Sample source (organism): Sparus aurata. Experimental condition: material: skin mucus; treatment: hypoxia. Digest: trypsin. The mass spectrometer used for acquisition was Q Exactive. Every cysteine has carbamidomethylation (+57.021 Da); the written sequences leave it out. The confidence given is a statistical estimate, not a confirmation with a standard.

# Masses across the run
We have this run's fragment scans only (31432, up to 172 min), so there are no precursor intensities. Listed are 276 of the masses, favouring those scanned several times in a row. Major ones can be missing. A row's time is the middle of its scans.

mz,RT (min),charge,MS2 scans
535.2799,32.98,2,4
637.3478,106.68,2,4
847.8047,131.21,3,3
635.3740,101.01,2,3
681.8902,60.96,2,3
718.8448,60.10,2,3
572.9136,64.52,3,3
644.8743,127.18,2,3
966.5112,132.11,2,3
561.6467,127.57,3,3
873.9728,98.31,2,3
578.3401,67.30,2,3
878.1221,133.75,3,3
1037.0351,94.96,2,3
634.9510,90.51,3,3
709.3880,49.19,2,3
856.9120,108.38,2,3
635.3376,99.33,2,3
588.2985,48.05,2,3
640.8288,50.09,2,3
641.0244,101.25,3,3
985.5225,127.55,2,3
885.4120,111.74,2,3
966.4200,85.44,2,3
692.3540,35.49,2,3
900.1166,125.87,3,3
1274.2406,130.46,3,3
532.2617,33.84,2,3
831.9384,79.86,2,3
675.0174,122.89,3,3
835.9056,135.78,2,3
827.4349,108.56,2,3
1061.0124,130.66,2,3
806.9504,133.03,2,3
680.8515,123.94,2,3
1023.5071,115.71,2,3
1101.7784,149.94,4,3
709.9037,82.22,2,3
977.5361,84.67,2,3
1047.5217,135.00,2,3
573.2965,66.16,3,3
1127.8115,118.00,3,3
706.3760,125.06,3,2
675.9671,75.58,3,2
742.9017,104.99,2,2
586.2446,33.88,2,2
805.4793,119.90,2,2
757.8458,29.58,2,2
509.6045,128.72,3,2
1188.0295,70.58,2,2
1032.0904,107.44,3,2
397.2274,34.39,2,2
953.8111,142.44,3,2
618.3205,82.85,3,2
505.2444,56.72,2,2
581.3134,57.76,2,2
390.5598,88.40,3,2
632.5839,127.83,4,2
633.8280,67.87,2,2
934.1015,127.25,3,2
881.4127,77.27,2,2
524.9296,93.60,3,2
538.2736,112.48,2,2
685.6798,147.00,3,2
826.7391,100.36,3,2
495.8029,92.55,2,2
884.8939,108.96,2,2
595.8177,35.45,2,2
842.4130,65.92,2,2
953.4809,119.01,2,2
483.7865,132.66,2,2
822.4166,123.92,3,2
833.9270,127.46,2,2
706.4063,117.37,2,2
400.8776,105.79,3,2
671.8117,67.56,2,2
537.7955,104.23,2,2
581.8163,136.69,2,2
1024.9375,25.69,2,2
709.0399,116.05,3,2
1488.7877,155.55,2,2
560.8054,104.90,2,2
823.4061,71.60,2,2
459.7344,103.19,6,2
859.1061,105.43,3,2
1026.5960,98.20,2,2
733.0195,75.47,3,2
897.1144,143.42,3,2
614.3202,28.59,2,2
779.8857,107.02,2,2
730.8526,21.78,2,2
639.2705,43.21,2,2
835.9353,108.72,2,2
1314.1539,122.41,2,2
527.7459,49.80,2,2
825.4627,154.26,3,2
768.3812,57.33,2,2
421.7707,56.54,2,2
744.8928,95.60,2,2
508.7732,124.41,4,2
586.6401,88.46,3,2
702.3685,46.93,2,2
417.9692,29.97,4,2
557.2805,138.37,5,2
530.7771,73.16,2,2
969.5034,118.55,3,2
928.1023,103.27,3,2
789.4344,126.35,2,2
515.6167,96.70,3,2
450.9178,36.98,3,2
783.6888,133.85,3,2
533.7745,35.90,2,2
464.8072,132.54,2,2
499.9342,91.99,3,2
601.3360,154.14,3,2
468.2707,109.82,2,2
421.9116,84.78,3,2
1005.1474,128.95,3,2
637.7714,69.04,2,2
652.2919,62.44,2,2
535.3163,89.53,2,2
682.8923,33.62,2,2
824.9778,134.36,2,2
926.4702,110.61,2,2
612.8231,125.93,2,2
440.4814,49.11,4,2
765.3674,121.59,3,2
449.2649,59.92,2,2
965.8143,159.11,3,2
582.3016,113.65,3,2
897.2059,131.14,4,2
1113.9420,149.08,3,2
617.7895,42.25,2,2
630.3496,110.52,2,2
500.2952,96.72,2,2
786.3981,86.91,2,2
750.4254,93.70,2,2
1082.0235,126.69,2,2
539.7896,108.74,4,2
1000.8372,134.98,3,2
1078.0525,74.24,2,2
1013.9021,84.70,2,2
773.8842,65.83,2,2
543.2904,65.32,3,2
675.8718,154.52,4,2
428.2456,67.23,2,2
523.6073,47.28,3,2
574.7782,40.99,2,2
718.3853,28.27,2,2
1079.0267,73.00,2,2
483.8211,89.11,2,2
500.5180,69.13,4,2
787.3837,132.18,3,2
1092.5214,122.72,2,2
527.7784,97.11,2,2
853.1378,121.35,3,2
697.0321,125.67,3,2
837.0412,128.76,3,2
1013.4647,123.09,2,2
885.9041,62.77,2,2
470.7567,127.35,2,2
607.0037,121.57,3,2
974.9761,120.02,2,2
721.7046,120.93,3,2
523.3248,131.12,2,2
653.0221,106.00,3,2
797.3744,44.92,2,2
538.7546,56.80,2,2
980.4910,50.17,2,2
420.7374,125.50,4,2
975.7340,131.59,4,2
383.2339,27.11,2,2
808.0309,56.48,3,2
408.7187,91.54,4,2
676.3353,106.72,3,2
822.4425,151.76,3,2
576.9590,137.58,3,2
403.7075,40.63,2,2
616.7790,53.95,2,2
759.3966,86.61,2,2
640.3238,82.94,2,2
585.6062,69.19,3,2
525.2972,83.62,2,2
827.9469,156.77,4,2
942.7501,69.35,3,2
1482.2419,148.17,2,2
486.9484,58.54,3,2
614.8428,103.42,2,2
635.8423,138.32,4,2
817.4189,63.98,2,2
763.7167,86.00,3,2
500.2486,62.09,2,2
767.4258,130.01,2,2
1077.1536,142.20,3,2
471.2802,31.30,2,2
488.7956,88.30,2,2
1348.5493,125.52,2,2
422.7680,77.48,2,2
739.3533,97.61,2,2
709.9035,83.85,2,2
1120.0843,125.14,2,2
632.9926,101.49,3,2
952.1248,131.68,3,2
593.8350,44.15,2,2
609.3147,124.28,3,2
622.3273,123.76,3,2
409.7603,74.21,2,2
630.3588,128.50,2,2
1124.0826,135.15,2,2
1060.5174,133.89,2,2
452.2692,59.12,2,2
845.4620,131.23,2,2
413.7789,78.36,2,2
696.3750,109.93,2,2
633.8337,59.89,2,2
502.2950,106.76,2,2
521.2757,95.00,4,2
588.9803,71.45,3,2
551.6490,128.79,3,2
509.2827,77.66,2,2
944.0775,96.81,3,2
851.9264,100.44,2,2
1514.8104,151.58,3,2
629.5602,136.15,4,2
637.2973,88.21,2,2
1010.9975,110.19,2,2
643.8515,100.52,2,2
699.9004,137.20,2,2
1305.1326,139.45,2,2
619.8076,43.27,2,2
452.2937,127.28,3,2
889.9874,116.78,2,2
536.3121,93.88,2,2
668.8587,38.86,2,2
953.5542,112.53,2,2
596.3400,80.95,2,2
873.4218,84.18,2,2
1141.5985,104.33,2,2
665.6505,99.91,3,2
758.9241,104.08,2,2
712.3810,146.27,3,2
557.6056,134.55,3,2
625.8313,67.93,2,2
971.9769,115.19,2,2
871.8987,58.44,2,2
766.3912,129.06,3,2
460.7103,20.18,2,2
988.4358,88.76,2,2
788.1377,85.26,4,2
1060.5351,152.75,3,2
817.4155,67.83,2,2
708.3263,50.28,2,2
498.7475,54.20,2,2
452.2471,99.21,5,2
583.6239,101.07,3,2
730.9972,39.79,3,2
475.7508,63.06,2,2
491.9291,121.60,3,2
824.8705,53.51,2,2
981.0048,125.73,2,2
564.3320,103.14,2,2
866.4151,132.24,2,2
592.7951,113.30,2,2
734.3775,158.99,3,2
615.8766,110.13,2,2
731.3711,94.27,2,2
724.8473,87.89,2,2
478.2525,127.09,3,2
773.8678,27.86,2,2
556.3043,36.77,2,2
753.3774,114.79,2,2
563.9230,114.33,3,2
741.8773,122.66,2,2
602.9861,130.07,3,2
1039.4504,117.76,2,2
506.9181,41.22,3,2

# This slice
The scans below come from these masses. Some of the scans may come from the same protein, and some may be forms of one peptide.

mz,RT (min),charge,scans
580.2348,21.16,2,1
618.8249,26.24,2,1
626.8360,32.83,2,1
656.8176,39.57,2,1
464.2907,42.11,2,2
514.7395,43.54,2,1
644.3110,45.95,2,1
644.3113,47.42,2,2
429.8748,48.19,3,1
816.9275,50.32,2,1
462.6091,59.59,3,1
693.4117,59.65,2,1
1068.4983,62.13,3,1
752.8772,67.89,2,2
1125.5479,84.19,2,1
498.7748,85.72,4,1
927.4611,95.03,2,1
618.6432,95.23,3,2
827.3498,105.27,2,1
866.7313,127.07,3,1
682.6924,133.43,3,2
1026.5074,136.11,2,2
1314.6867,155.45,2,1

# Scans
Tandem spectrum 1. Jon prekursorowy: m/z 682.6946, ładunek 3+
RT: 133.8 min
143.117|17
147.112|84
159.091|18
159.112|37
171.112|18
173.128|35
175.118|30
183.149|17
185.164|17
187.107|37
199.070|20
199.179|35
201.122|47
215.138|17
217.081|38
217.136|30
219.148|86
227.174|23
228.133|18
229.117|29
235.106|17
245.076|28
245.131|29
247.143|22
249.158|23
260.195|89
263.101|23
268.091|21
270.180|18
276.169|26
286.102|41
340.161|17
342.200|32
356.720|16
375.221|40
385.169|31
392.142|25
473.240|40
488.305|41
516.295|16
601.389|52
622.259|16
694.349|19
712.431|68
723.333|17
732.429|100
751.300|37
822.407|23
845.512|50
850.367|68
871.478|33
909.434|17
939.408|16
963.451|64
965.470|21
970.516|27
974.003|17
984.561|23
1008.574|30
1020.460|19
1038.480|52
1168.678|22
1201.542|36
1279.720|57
Likeliest peptide: VSIEHQQSEYLMLLDIK
Confidence: 0.90
Also possible: none close
Source protein: Keratin 99 (LOC115581206, A0A671TU92) (or a close relative)
Fragment matches: y1 = 147.11, y2 = 260.20, y3 = 375.22, y4 = 488.31, y5 = 601.39, y6 = 732.43, y7 = 845.51, y8 = 1008.57, b2 = 187.11, b6 = 694.35, b7 = 822.41, b8 = 909.43, b9 = 1038.48, b10 = 1201.54, b12^2 = 723.33, b9-18 = 1020.46, a2 = 159.11, internal LLD = 342.20, internal MLLD = 473.24

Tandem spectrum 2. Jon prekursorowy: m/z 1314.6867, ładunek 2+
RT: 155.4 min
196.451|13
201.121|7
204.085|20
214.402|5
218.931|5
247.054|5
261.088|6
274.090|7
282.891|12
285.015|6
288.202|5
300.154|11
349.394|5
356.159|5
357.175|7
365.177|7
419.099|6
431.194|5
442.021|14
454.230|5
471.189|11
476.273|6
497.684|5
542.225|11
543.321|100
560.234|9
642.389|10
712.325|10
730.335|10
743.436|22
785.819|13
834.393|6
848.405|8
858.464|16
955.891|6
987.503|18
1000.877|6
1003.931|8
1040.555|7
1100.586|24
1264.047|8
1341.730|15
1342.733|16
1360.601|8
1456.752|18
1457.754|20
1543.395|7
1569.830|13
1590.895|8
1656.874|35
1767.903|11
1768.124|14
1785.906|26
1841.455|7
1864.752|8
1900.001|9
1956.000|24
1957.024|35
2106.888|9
Likeliest peptide: EMLDALGLESIDQLIEDTVPASIR
Confidence: 0.90
Also possible: none close
Source protein: Glycine cleavage system P protein (GLDC, A0A671UM37)
Fragment matches: y2 = 288.20, y5 = 543.32, y6 = 642.39, y7 = 743.44, y8 = 858.46, y9 = 987.50, y10 = 1100.59, y12 = 1341.73, y13 = 1456.75, y14 = 1569.83, y15 = 1656.87, y16 = 1785.91, y18 = 1956.00, b2 = 261.09, b5 = 560.23, b7 = 730.34, y16-18 = 1767.90, b3-18 = 356.16, b4-18 = 471.19, b5-18 = 542.23, b7-18 = 712.33, internal SI = 201.12, internal LDA = 300.15, internal IDQ = 357.18, internal MLDA = 431.19, y12 iso1 = 1342.73, y13 iso1 = 1457.75

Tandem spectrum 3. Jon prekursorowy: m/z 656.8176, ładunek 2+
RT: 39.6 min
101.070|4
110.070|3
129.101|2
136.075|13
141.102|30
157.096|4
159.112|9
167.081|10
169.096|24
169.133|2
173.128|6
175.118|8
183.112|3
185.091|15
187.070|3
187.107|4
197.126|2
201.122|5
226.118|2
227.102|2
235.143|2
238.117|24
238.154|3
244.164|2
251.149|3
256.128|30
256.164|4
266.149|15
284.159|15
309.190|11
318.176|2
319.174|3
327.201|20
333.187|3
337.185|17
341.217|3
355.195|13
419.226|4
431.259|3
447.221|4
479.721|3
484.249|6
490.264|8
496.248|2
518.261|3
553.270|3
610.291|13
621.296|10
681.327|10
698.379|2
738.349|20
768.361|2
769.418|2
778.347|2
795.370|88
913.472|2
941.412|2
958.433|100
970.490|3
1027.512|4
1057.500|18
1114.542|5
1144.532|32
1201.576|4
Likeliest peptide: APSVYGGAGGYGTR
Confidence: 0.99
Also possible: none close
Source protein: Keratin 99 (LOC115581206, A0A671TU92) (or a close relative)
Fragment matches: y1 = 175.12, y3 = 333.19, y4 = 496.25, y5 = 553.27, y6 = 610.29, y7 = 681.33, y8 = 738.35, y9 = 795.37, y10 = 958.43, y10^2 = 479.72, y11 = 1057.50, y12 = 1144.53, y13^2 = 621.30, b2 = 169.10, b3 = 256.13, b4 = 355.20, b5 = 518.26, y9-17 = 778.35, y10-17 = 941.41, b3-18 = 238.12, b4-18 = 337.19, a2 = 141.10, a4 = 327.20, a5 = 490.26, internal PS-28 = 157.10, internal SV-28 = 159.11, internal PS-18 = 167.08, internal PS = 185.09, internal SV = 187.11, internal PSV-18 = 266.15, internal PSV = 284.16, internal PSVY = 447.22, Imm-Y = 136.08

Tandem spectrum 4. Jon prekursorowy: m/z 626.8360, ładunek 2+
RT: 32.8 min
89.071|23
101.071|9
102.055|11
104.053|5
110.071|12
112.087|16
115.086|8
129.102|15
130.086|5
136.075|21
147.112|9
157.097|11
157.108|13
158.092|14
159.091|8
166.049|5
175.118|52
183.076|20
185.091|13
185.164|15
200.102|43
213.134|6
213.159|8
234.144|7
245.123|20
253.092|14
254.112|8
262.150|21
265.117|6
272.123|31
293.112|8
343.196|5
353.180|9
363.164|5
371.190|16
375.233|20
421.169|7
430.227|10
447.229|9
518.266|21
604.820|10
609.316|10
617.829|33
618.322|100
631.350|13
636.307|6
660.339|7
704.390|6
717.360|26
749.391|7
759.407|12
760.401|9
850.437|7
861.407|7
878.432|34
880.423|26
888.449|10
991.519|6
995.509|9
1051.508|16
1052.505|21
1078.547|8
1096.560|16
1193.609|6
Likeliest peptide: RTYQSLEISR
Confidence: 0.99
Also possible: none close
Source protein: Keratin 99 (LOC115581206, A0A671TU92) (or a close relative)
Fragment matches: y1 = 175.12, y2 = 262.15, y3 = 375.23, y6 = 704.39, y8 = 995.51, y9 = 1096.56, b5 = 636.31, b6 = 749.39, b7 = 878.43, b8 = 991.52, b9 = 1078.55, y1-18 = 157.11, y1-17 = 158.09, y2-17 = 245.12, b7-17 = 861.41, a7 = 850.44, prec-18^2 = 617.83, prec-17^2 = 618.32, Imm-Q = 101.07, Imm-E = 102.06, Imm-R-17 = 112.09, Imm-Y = 136.08
Probably co-isolated: AQYEQIAANSR [z=2] - b2 = 200.10, b3 = 363.16, y4 = 447.23, y5 = 518.27, y6 = 631.35, y7 = 759.41, y8 = 888.45, y9 = 1051.51

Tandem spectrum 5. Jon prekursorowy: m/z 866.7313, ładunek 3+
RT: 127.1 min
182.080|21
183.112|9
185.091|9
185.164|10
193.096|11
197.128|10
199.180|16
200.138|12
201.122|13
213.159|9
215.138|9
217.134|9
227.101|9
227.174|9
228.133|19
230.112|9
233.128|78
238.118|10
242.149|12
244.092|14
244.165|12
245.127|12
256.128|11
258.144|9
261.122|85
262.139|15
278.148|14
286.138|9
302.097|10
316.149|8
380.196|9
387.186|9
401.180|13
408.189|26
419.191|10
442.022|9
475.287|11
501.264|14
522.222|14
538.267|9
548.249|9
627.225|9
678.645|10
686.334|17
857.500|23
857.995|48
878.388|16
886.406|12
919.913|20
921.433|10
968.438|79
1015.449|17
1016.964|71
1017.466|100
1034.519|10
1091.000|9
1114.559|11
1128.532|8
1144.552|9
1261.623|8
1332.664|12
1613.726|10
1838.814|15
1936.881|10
Likeliest peptide: SAPYFPPPEGYTYIHNLEMEDK
Confidence: 0.90
Also possible: none close
Source protein: Heterogeneous nuclear ribonucleoprotein U like 1 (HNRNPUL1, A0A671XLI7)
Fragment matches: y2 = 262.14, y4 = 522.22, y7 = 878.39, y8 = 1015.45, y9 = 1128.53, y15 = 1838.81, y15^2 = 919.91, y16^2 = 968.44, y17^2 = 1016.96, b3 = 256.13, b4 = 419.19, b3-18 = 238.12, b4-18 = 401.18, b5-18 = 548.25, a3 = 228.13, internal PYF = 408.19, y17^2 iso1 = 1017.47

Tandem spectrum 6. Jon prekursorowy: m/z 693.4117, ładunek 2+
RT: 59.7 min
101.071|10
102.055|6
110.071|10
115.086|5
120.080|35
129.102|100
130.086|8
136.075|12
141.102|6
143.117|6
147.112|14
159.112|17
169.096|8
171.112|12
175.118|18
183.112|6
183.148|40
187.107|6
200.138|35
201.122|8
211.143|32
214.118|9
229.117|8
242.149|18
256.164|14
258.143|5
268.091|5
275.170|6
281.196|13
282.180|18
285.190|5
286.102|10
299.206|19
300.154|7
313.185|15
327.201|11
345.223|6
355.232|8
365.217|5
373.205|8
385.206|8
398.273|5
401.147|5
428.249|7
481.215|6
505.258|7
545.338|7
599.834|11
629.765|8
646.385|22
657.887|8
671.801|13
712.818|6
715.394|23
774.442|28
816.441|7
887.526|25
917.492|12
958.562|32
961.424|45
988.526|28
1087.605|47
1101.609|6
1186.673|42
Likeliest peptide: AKVEALQTSIGIR
Confidence: 0.99
Also possible: none close
Source protein: Keratin 99 (LOC115581206, A0A671TU92) (or a close relative)
Fragment matches: y1 = 175.12, y3 = 345.22, y5 = 545.34, y6 = 646.39, y7 = 774.44, y8 = 887.53, y9 = 958.56, y10 = 1087.61, y11 = 1186.67, y12^2 = 657.89, b2 = 200.14, b3 = 299.21, b4 = 428.25, b2-17 = 183.11, b3-18 = 281.20, b3-17 = 282.18, internal SIG = 258.14, internal VEA = 300.15, internal ALQ = 313.19, Imm-Q = 101.07, Imm-E = 102.06

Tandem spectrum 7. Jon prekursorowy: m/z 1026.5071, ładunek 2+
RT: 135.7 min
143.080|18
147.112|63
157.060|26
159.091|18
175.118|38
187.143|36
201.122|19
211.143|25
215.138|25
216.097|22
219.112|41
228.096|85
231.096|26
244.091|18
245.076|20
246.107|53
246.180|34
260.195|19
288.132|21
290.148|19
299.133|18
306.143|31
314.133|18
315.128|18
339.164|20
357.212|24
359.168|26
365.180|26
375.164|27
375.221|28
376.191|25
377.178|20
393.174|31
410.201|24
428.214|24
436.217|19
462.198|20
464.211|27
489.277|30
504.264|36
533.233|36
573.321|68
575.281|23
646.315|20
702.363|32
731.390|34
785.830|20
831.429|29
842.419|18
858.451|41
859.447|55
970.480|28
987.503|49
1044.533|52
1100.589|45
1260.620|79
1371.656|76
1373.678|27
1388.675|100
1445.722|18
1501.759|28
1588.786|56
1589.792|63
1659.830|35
Likeliest peptide: SSAFASIQCLQQNLEEVK
Confidence: 0.99
Also possible: none close
Source protein: Keratin 99 (LOC115581206, A0A671TU92) (or a close relative)
Fragment matches: y1 = 147.11, y2 = 246.18, y3 = 375.22, y4 = 504.26, y6 = 731.39, y7 = 859.45, y8 = 987.50, y9 = 1100.59, y10 = 1260.62, y11 = 1388.68, y12 = 1501.76, y13 = 1588.79, y14 = 1659.83, b3 = 246.11, b4 = 393.17, b5 = 464.21, y3-18 = 357.21, y7-17 = 842.42, y8-17 = 970.48, y11-17 = 1371.66, b2-18 = 157.06, b3-18 = 228.10, b4-18 = 375.16, b6-18 = 533.23, b7-18 = 646.32, a4 = 365.18, a5 = 436.22, internal SI = 201.12, internal AF = 219.11, internal SAF-18 = 288.13, internal AFA = 290.15, internal SAF = 306.14, internal SAFA = 377.18, y13 iso1 = 1589.79

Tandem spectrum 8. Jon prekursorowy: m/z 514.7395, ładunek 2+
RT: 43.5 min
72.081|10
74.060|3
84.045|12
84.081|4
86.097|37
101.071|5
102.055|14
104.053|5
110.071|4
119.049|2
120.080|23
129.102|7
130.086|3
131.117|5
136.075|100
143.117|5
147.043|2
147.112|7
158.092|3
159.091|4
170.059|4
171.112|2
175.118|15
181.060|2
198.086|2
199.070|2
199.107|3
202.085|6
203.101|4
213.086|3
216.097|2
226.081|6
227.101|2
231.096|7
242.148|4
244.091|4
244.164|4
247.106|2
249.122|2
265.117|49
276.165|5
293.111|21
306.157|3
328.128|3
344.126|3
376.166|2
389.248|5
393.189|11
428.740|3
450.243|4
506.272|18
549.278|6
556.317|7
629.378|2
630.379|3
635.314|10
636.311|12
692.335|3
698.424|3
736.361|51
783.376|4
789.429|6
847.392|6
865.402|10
Likeliest peptide: YETELSMR
Confidence: 0.99
Also possible: none close
Source protein: Keratin 99 (LOC115581206, A0A671TU92) (or a close relative)
Fragment matches: y1 = 175.12, y2 = 306.16, y3 = 393.19, y4 = 506.27, y5 = 635.31, y6 = 736.36, y7 = 865.40, b2 = 293.11, y1-17 = 158.09, y3-17 = 376.17, y7-18 = 847.39, a2 = 265.12, internal ET-28 = 203.10, internal ET-18 = 213.09, internal ET = 231.10, Imm-T = 74.06, Imm-E-18 = 84.05, Imm-L/I = 86.10, Imm-E = 102.06, Imm-M = 104.05, Imm-Y = 136.08

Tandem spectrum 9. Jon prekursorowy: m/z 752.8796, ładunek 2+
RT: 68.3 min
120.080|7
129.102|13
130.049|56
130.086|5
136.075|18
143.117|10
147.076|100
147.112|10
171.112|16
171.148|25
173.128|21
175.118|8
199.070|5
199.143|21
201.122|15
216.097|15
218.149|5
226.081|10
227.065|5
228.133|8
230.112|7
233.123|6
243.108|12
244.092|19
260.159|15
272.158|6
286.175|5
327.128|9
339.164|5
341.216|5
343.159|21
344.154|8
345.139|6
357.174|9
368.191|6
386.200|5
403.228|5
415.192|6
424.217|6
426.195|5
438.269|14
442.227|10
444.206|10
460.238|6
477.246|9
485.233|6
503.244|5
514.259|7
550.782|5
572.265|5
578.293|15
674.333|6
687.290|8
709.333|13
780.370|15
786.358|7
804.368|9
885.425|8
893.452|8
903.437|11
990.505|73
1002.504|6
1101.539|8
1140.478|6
Likeliest peptide: VVSSSVDTQVQDIQ
Confidence: 0.99
Also possible: none close
Source protein: Keratin 99 (LOC115581206, A0A671TU92) (or a close relative)
Fragment matches: y1 = 147.08, y2 = 260.16, y4 = 503.24, b2 = 199.14, b3 = 286.18, b5 = 460.24, b7 = 674.33, b9 = 903.44, b10 = 1002.50, y1-17 = 130.05, y3-18 = 357.17, y4-18 = 485.23, b5-18 = 442.23, b9-18 = 885.43, a2 = 171.15, internal DTQ-18 = 327.13, internal VQD = 343.16, internal DTQ = 345.14, internal VDTQ = 444.21

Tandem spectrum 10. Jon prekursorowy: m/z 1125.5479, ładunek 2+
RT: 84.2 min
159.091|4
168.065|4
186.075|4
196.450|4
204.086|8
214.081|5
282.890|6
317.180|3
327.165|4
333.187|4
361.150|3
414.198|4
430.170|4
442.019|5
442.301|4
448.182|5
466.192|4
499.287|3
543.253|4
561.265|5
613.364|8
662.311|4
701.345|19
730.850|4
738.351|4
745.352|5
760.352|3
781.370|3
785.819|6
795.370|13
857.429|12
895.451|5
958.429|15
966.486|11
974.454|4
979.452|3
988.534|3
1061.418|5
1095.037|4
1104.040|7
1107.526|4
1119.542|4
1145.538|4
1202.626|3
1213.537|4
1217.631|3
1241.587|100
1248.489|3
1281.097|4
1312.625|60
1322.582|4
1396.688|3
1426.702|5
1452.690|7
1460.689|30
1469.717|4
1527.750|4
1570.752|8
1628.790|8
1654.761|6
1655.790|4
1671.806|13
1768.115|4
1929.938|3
Likeliest peptide: FSSGSITTR[+0.9840]APSVYGGAGGYGTR
Confidence: 0.40
Also possible: none close
Source protein: Keratin 99 (LOC115581206, A0A671TU92) (or a close relative), if the peptide is right
Fragment matches: y3 = 333.19, y8 = 738.35, y9 = 795.37, y10 = 958.43, y13 = 1241.59, y14 = 1312.63, y15 = 1469.72, y16 = 1570.75, y17 = 1671.81, b5 = 466.19, b8 = 781.37, y15-17 = 1452.69, y17-17 = 1654.76, b4-18 = 361.15, b5-18 = 448.18, b6-18 = 561.27, b7-18 = 662.31, b21-17^2 = 979.45

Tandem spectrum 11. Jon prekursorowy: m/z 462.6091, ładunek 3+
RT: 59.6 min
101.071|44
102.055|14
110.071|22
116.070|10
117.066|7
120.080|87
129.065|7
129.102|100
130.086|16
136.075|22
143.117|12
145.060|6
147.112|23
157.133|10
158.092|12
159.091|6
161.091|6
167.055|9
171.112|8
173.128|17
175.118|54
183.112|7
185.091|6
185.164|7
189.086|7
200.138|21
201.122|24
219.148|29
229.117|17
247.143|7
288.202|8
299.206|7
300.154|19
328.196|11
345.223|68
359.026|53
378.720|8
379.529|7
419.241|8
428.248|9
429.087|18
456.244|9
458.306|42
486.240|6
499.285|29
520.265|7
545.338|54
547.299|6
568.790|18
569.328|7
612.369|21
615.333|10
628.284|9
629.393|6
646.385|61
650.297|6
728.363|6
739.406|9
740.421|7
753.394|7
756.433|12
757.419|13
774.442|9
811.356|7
The same neutral mass as scan 6, in a different charge state and at about the same time. Recurring here: that scan's b2, b3, b4, y1, y3, y5, y6 and y7.
Likeliest peptide: AKVEALQTSIGIR
Confidence: 0.99
Also possible: none close
Source protein: Keratin 99 (LOC115581206, A0A671TU92) (or a close relative)
Fragment matches: y1 = 175.12, y2 = 288.20, y3 = 345.22, y4 = 458.31, y5 = 545.34, y6 = 646.39, y7 = 774.44, b2 = 200.14, b3 = 299.21, b4 = 428.25, b5 = 499.29, b6 = 612.37, b7 = 740.42, y1-17 = 158.09, y3-17 = 328.20, y7-18 = 756.43, y7-17 = 757.42, y7-18^2 = 378.72, b2-17 = 183.11, b9-17^2 = 456.24, internal VEA = 300.15, Imm-Q = 101.07, Imm-E = 102.06

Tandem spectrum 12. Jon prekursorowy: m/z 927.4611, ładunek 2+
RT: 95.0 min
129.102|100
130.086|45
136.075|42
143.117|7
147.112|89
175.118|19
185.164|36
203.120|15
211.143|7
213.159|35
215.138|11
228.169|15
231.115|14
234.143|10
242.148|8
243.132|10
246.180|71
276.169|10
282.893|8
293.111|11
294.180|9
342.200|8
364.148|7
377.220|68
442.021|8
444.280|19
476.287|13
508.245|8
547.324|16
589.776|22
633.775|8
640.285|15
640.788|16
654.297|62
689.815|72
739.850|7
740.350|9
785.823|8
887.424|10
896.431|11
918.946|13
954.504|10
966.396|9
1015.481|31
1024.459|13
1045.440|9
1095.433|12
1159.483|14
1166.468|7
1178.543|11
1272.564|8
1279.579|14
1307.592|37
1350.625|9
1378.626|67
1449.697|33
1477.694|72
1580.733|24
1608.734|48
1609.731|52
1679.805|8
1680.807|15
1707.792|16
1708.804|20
Likeliest peptide: VLEEMREQYEAVMVK
Confidence: 0.99
Also possible: none close
Source protein: Keratin 99 (LOC115581206, A0A671TU92) (or a close relative)
Fragment matches: y1 = 147.11, y2 = 246.18, y3 = 377.22, y4 = 476.29, y5 = 547.32, b2 = 213.16, b3 = 342.20, b7 = 887.42, b8 = 1015.48, b8^2 = 508.25, b9 = 1178.54, b9^2 = 589.78, b10 = 1307.59, b10^2 = 654.30, b11 = 1378.63, b11^2 = 689.82, b12 = 1477.69, b13 = 1608.73, b14 = 1707.79, y1-18 = 129.10, y1-17 = 130.09, y2-18 = 228.17, a2 = 185.16, a11 = 1350.63, a12 = 1449.70, a13 = 1580.73, a14 = 1679.81, prec-17^2 = 918.95, internal VM-28 = 203.12, internal LE-28 = 215.14, internal VM = 231.12, internal LE = 243.13, internal YE = 293.11, internal YEA = 364.15, Imm-Y = 136.08, b13 iso1 = 1609.73, a14 iso1 = 1680.81, b14 iso1 = 1708.80

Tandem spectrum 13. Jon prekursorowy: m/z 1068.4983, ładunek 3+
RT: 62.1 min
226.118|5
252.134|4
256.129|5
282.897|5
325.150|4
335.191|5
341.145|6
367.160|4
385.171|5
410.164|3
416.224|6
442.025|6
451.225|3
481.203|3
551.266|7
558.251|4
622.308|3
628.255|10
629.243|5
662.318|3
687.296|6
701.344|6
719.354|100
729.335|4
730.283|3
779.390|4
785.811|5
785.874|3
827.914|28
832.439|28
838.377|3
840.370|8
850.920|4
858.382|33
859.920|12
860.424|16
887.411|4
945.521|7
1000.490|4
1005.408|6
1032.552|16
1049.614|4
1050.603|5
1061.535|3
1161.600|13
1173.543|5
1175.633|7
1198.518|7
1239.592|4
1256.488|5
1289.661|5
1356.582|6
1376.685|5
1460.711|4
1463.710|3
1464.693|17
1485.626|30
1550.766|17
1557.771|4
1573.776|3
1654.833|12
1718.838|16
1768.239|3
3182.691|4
Likeliest peptide: KTPDESAEPQDSAEPASSSQESLLPATDTSK
Confidence: 0.75
Also possible: none close
Fragment matches: y3 = 335.19, y5 = 551.27, y6 = 622.31, y7 = 719.35, y8 = 832.44, y9 = 945.52, y10 = 1032.55, y11 = 1161.60, y12 = 1289.66, y13 = 1376.69, y14 = 1463.71, y15 = 1550.77, y17 = 1718.84, y17^2 = 859.92, y23^2 = 1173.54, b7 = 729.34, b8 = 858.38, b11 = 1198.52, b13 = 1356.58, b14 = 1485.63, y7-18 = 701.34, y17-18^2 = 850.92, b8-18 = 840.37, internal PQ = 226.12, internal PAS = 256.13, internal PQD = 341.15, internal SAEP = 385.17, internal PASSSQ = 558.25, internal PQDSAE = 628.26, internal PDESAE = 629.24, y17^2 iso1 = 860.42

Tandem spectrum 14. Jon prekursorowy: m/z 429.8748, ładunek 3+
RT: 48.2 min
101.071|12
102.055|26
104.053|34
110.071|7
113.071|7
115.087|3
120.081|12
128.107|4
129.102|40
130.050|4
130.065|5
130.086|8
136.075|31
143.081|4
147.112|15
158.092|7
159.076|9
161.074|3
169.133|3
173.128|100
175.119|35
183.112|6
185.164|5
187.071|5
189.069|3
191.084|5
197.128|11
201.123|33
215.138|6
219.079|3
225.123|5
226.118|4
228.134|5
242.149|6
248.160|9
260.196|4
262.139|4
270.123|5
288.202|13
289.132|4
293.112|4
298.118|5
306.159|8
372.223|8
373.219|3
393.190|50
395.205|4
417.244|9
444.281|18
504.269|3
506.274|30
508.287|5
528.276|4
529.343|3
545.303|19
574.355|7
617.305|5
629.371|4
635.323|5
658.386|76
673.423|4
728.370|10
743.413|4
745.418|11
Compared with scan 8, the neutral mass is about 259.14 Da heavier. Shared peaks include that scan's y1, y2, y3, y4 and y5.
Likeliest peptide: MKYETELSMR
Confidence: 0.98
Also possible: none close
Source protein: Keratin 99 (LOC115581206, A0A671TU92) (or a close relative)
Fragment matches: y1 = 175.12, y2 = 306.16, y3 = 393.19, y4 = 506.27, y5 = 635.32, y1-17 = 158.09, y2-17 = 289.13, y5-18 = 617.31, Imm-E = 102.06, Imm-M = 104.05, Imm-Y = 136.08

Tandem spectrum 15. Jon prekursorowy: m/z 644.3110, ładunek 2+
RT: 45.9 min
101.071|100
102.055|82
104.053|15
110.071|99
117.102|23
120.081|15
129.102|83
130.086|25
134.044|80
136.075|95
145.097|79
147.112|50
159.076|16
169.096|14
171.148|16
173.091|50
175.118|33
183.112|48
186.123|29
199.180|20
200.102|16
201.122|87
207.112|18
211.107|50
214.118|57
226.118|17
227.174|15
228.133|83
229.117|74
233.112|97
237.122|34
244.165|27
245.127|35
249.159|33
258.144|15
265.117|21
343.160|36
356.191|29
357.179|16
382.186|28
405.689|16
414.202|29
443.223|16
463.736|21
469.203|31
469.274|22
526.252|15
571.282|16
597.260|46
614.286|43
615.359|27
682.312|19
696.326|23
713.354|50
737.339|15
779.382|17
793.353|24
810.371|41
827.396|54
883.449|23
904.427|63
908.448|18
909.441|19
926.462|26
Likeliest peptide: VQQSGNVNVEVD
Confidence: 0.99
Also possible: none close
Source protein: Keratin 99 (LOC115581206, A0A671TU92) (or a close relative)
Fragment matches: y1 = 134.04, y2 = 233.11, b2 = 228.13, b3 = 356.19, b4 = 443.22, b6 = 614.29, b7 = 713.35, b8 = 827.40, b9 = 926.46, b2-17 = 211.11, b6-17 = 597.26, b7-17 = 696.33, b8-17 = 810.37, b9-18 = 908.45, b9-17 = 909.44, internal NVE = 343.16, Imm-Q = 101.07, Imm-E = 102.06

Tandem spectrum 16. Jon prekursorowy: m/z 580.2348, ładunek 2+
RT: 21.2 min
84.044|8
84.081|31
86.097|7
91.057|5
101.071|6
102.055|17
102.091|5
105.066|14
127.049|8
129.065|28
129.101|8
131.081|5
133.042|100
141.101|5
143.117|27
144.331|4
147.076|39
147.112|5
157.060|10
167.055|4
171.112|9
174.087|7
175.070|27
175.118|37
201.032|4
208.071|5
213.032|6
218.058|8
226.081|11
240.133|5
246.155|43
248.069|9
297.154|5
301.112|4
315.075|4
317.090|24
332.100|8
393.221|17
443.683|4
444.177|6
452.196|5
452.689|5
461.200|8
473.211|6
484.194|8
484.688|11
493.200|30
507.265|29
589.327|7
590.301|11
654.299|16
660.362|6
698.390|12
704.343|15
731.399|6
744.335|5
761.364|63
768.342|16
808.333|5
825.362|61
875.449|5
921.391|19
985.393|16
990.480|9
Likeliest peptide: SSCGNM[+15.9949]NFAR
Confidence: 0.99
Also possible: none close
Source protein: TAF15 RNA polymerase II, TATA box binding protein (TBP)-associated factor (taf15, A0A671WAD5)
Fragment matches: y1 = 175.12, y2 = 246.16, y3 = 393.22, y4 = 507.27, y5 = 654.30, y6 = 768.34, y7 = 825.36, y8 = 985.39, y8^2 = 493.20, b2 = 175.07, y5-64 = 590.30, y6-64 = 704.34, y7-64 = 761.36, y7-17 = 808.33, y8-64 = 921.39, y8-64^2 = 461.20, y8-17^2 = 484.69, b2-18 = 157.06, b3-18 = 317.09, a2 = 147.08, internal CGN = 332.10, Imm-C(cam) = 133.04

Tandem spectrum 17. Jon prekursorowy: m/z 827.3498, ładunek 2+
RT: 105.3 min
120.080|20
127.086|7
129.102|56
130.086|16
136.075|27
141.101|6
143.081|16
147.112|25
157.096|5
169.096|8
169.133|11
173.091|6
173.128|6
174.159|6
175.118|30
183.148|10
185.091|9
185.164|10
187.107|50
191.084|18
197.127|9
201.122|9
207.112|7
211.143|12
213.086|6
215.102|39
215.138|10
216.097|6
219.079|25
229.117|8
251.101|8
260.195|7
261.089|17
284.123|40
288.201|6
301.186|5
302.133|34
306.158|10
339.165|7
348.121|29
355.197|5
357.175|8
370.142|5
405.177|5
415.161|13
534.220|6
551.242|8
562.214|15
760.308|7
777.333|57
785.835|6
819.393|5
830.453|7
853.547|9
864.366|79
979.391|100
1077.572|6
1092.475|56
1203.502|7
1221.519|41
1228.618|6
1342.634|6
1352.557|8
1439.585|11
Likeliest peptide: DVSMEIDSPENMMR
Confidence: 0.99
Also possible: none close
Source protein: Coiled-coil domain containing 6a (CCDC6, A0A671YZV0)
Fragment matches: y1 = 175.12, y2 = 306.16, y4 = 551.24, y6 = 777.33, y7 = 864.37, y8 = 979.39, y9 = 1092.48, y10 = 1221.52, y11 = 1352.56, y12 = 1439.59, b2 = 215.10, b3 = 302.13, b5 = 562.21, y6-17 = 760.31, y10-18 = 1203.50, b3-18 = 284.12, b4-18 = 415.16, a2 = 187.11, a5 = 534.22, internal SP-28 = 157.10, internal SP = 185.09, internal SM-28 = 191.08, internal ID-28 = 201.12, internal SM = 219.08, internal ID = 229.12, internal ME = 261.09, internal SME = 348.12

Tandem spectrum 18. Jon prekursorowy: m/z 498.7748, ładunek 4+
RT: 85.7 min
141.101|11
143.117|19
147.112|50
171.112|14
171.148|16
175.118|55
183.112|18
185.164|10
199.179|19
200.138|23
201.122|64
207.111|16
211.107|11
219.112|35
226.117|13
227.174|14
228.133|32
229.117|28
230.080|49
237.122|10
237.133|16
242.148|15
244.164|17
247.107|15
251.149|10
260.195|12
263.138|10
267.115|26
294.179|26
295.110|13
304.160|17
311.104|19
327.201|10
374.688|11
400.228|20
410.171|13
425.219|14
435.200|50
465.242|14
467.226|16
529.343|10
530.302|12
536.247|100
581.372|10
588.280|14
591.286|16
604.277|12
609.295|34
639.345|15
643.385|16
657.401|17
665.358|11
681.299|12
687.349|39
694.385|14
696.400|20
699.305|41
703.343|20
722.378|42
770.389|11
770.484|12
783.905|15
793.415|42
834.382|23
Likeliest peptide: VQVVEVDKDGNIDLAHLK
Confidence: 0.90
Also possible: none close
Source protein: Glycine cleavage system P protein (GLDC, A0A671UM37)
Fragment matches: y1 = 147.11, y2 = 260.20, y5 = 581.37, y6 = 696.40, y14^2 = 783.91, b2 = 228.13, b3 = 327.20, b2-17 = 211.11, a2 = 200.14
Probably co-isolated: DIVHSGLAYTMER [z=3] - y1 = 175.12, b2 = 229.12, y2 = 304.16, y3 = 435.20, b4 = 465.24, y4 = 536.25, b6 = 609.30, y5 = 699.31, b7 = 722.38, b8 = 793.42

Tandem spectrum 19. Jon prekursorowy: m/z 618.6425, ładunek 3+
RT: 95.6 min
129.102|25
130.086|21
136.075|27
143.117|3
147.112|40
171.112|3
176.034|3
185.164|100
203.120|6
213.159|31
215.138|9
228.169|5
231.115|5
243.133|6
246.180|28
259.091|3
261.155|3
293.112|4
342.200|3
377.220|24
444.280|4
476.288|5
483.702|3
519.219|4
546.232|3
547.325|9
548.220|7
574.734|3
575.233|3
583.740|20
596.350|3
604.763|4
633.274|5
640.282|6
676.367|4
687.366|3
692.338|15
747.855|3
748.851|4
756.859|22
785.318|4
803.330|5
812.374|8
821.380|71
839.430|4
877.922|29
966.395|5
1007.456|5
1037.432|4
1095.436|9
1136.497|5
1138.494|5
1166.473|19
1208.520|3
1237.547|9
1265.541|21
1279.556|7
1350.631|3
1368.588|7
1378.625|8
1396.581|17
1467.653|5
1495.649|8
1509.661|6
The same neutral mass as scan 12, in a different charge state. Recurring here: scan 12's b2, b3, b11, y1, y2, y3, y4 and y5.
Likeliest peptide: VLEEMREQYEAVMVK
Confidence: 0.99
Also possible: none close
Source protein: Keratin 99 (LOC115581206, A0A671TU92) (or a close relative)
Fragment matches: y1 = 147.11, y2 = 246.18, y3 = 377.22, y4 = 476.29, y5 = 547.33, y6 = 676.37, y7 = 839.43, y11^2 = 692.34, y12^2 = 756.86, y13^2 = 821.38, y14^2 = 877.92, b2 = 213.16, b3 = 342.20, b11 = 1378.63, y1-18 = 129.10, y1-17 = 130.09, y2-18 = 228.17, y12-18^2 = 747.86, y13-18^2 = 812.37, a2 = 185.16, a11 = 1350.63, internal AV-28 = 143.12, internal AV = 171.11, internal VM-28 = 203.12, internal LE-28 = 215.14, internal VM = 231.12, internal LE = 243.13, internal EE = 259.09, internal YE = 293.11, internal EEMR = 546.23, Imm-Y = 136.08

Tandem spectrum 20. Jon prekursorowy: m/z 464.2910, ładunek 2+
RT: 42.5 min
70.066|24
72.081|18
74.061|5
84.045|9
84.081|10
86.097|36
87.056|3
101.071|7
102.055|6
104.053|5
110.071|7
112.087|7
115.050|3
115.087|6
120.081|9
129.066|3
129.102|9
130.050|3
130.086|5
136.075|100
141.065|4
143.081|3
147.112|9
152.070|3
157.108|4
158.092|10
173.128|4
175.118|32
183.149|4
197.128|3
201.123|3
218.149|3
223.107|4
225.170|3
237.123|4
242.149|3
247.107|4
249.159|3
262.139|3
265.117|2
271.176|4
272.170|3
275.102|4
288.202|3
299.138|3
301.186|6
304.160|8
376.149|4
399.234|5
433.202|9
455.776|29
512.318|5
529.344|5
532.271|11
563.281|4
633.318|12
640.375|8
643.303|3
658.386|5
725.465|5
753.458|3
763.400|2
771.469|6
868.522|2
Likeliest peptide: RLELQIR
Confidence: 0.99
Also possible: none close
Source protein: Keratin 99 (LOC115581206, A0A671TU92) (or a close relative)
Fragment matches: y1 = 175.12, y2 = 288.20, y4 = 529.34, y5 = 658.39, y6 = 771.47, b3 = 399.23, b4 = 512.32, b5 = 640.38, b6 = 753.46, y1-18 = 157.11, y1-17 = 158.09, y2-17 = 271.18, a6 = 725.47, prec-17^2 = 455.78, Imm-E-18 = 84.05, Imm-L/I = 86.10, Imm-Q = 101.07, Imm-E = 102.06, Imm-R-17 = 112.09

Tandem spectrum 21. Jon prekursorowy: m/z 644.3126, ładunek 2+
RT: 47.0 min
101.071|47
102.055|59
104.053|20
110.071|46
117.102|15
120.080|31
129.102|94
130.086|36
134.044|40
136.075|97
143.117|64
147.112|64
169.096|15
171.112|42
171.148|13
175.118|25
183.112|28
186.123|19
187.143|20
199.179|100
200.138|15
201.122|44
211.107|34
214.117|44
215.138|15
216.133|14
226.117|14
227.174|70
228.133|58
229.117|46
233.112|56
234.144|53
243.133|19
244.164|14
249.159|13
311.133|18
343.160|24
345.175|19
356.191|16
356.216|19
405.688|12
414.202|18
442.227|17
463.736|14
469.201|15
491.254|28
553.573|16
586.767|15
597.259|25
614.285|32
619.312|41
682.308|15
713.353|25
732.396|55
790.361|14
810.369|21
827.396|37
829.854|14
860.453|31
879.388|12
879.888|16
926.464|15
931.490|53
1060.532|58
Same precursor as scan 15. Shared peaks include scan 15's b2, b3, b6, b7, b8, b9, y1 and y2.
Likeliest peptide: VQQSGNVNVEVD
Confidence: 0.99
Also possible: none close
Source protein: Keratin 99 (LOC115581206, A0A671TU92) (or a close relative)
Fragment matches: y1 = 134.04, y2 = 233.11, b2 = 228.13, b3 = 356.19, b6 = 614.29, b7 = 713.35, b8 = 827.40, b9 = 926.46, b2-17 = 211.11, b6-17 = 597.26, b8-17 = 810.37, a2 = 200.14, Imm-Q = 101.07, Imm-E = 102.06

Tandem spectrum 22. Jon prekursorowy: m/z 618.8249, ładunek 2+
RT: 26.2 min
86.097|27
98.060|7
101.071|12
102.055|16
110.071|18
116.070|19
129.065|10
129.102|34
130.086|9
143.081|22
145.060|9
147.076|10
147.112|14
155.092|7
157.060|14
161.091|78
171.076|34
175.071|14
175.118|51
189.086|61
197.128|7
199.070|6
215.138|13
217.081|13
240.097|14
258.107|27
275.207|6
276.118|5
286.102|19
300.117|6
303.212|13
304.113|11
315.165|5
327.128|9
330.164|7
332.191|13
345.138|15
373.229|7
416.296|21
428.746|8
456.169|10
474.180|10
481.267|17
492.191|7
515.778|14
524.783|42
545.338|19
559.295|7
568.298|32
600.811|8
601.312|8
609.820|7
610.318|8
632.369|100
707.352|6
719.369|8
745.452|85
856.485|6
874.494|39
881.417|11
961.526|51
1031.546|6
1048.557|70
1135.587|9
Likeliest peptide: TSSSELSELKR
Confidence: 0.99
Also possible: none close
Source protein: Keratin 99 (LOC115581206, A0A671TU92) (or a close relative)
Fragment matches: y1 = 175.12, y2 = 303.21, y3 = 416.30, y4 = 545.34, y5 = 632.37, y6 = 745.45, y6^2 = 373.23, y7 = 874.49, y8 = 961.53, y8^2 = 481.27, y9 = 1048.56, y9^2 = 524.78, y10 = 1135.59, y10^2 = 568.30, b2 = 189.09, b3 = 276.12, b5 = 492.19, y7-18 = 856.49, y7-18^2 = 428.75, y9-18^2 = 515.78, y10-18^2 = 559.30, b2-18 = 171.08, b3-18 = 258.11, b4-18 = 345.14, b5-18 = 474.18, a2 = 161.09, prec-18^2 = 609.82, internal SS-28 = 147.08, internal SS-18 = 157.06, internal SS = 175.07, internal SE-18 = 199.07, internal SE = 217.08, internal SSE-18 = 286.10, internal SSE = 304.11, internal SEL = 330.16, Imm-L/I = 86.10, Imm-E = 102.06, prec-18^2 iso1 = 610.32

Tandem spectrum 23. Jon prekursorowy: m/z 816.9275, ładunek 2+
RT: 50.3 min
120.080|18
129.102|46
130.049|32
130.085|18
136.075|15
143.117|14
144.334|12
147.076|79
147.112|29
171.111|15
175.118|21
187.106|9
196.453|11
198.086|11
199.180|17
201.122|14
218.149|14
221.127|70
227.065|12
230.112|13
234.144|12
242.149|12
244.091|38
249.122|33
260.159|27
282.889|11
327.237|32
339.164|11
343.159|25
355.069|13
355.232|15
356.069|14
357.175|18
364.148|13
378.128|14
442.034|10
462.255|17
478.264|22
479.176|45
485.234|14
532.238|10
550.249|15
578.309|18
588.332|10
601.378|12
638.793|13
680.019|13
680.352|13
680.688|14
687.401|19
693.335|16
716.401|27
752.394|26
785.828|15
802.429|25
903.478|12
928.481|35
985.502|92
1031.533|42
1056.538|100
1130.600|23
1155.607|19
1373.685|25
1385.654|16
Compared with scan 9, this peptide measures about 128.10 Da heavier. The peaks in common include that scan's y1 and y2. Shifted by that mass: scan 9's b2 to 327.24 (b3 here), b5 to 588.33 (b6 here), b7 to 802.43 (b8 here), b9 to 1031.53 (b10 here), b10 to 1130.60 (b11 here).
Likeliest peptide: KVVSSSVDTQVQDIQ
Confidence: 0.99
Also possible: none close
Source protein: Keratin 99 (LOC115581206, A0A671TU92) (or a close relative)
Fragment matches: y1 = 147.08, y2 = 260.16, b3 = 327.24, b6 = 588.33, b7 = 687.40, b8 = 802.43, b9 = 903.48, b10 = 1031.53, b11 = 1130.60, b13 = 1373.69, y1-17 = 130.05, y2-18 = 242.15, y3-18 = 357.18, y4-18 = 485.23, internal VQD = 343.16

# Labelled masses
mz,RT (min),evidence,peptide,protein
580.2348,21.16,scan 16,SSCGNM[+15.9949]NFAR,taf15
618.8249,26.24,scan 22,TSSSELSELKR,Keratin 99 (A0A671TU92) (or a close relative)
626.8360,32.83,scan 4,RTYQSLEISR,Keratin 99 (A0A671TU92) (or a close relative)
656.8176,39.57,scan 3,APSVYGGAGGYGTR,Keratin 99 (A0A671TU92) (or a close relative)
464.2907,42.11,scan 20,RLELQIR,Keratin 99 (A0A671TU92) (or a close relative)
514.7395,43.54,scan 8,YETELSMR,Keratin 99 (A0A671TU92) (or a close relative)
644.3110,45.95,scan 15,VQQSGNVNVEVD,Keratin 99 (A0A671TU92) (or a close relative)
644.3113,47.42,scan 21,VQQSGNVNVEVD,Keratin 99 (A0A671TU92) (or a close relative)
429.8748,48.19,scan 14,MKYETELSMR,Keratin 99 (A0A671TU92) (or a close relative)
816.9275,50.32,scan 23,KVVSSSVDTQVQDIQ,Keratin 99 (A0A671TU92) (or a close relative)
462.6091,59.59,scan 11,AKVEALQTSIGIR,Keratin 99 (A0A671TU92) (or a close relative)
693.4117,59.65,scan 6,AKVEALQTSIGIR,Keratin 99 (A0A671TU92) (or a close relative)
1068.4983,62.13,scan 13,KTPDESAEPQDSAEPASSSQESLLPATDTSK (uncertain),-
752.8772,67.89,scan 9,VVSSSVDTQVQDIQ,Keratin 99 (A0A671TU92) (or a close relative)
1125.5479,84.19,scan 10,FSSGSITTR[+0.9840]APSVYGGAGGYGTR (only a guess),"Keratin 99 (A0A671TU92) (or a close relative), if the peptide is right"
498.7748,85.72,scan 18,VQVVEVDKDGNIDLAHLK,GLDC
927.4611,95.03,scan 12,VLEEMREQYEAVMVK,Keratin 99 (A0A671TU92) (or a close relative)
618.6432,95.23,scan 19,VLEEMREQYEAVMVK,Keratin 99 (A0A671TU92) (or a close relative)
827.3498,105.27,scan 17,DVSMEIDSPENMMR,CCDC6
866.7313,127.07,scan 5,SAPYFPPPEGYTYIHNLEMEDK,HNRNPUL1
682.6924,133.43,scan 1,VSIEHQQSEYLMLLDIK,Keratin 99 (A0A671TU92) (or a close relative)
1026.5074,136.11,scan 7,SSAFASIQCLQQNLEEVK,Keratin 99 (A0A671TU92) (or a close relative)
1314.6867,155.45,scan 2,EMLDALGLESIDQLIEDTVPASIR,GLDC

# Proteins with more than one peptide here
- Scans 1, 3, 4, 6, 7, 8, 9, 11, 12, 14, 15, 19, 20, 21, 22 and 23: 13 peptides of Keratin 99 (LOC115581206, A0A671TU92). These scans cover residues 129-142, 194-200, 254-263, 314-325, 335-349, 360-372, 378-415, 441-457 and 510-524 of its 524 residues. Scan 10 may belong here too.
- Scans 2 and 18: 2 peptides of Glycine cleavage system P protein (GLDC, A0A671UM37). These scans cover residues 76-99 and 664-681 of its 1018 residues.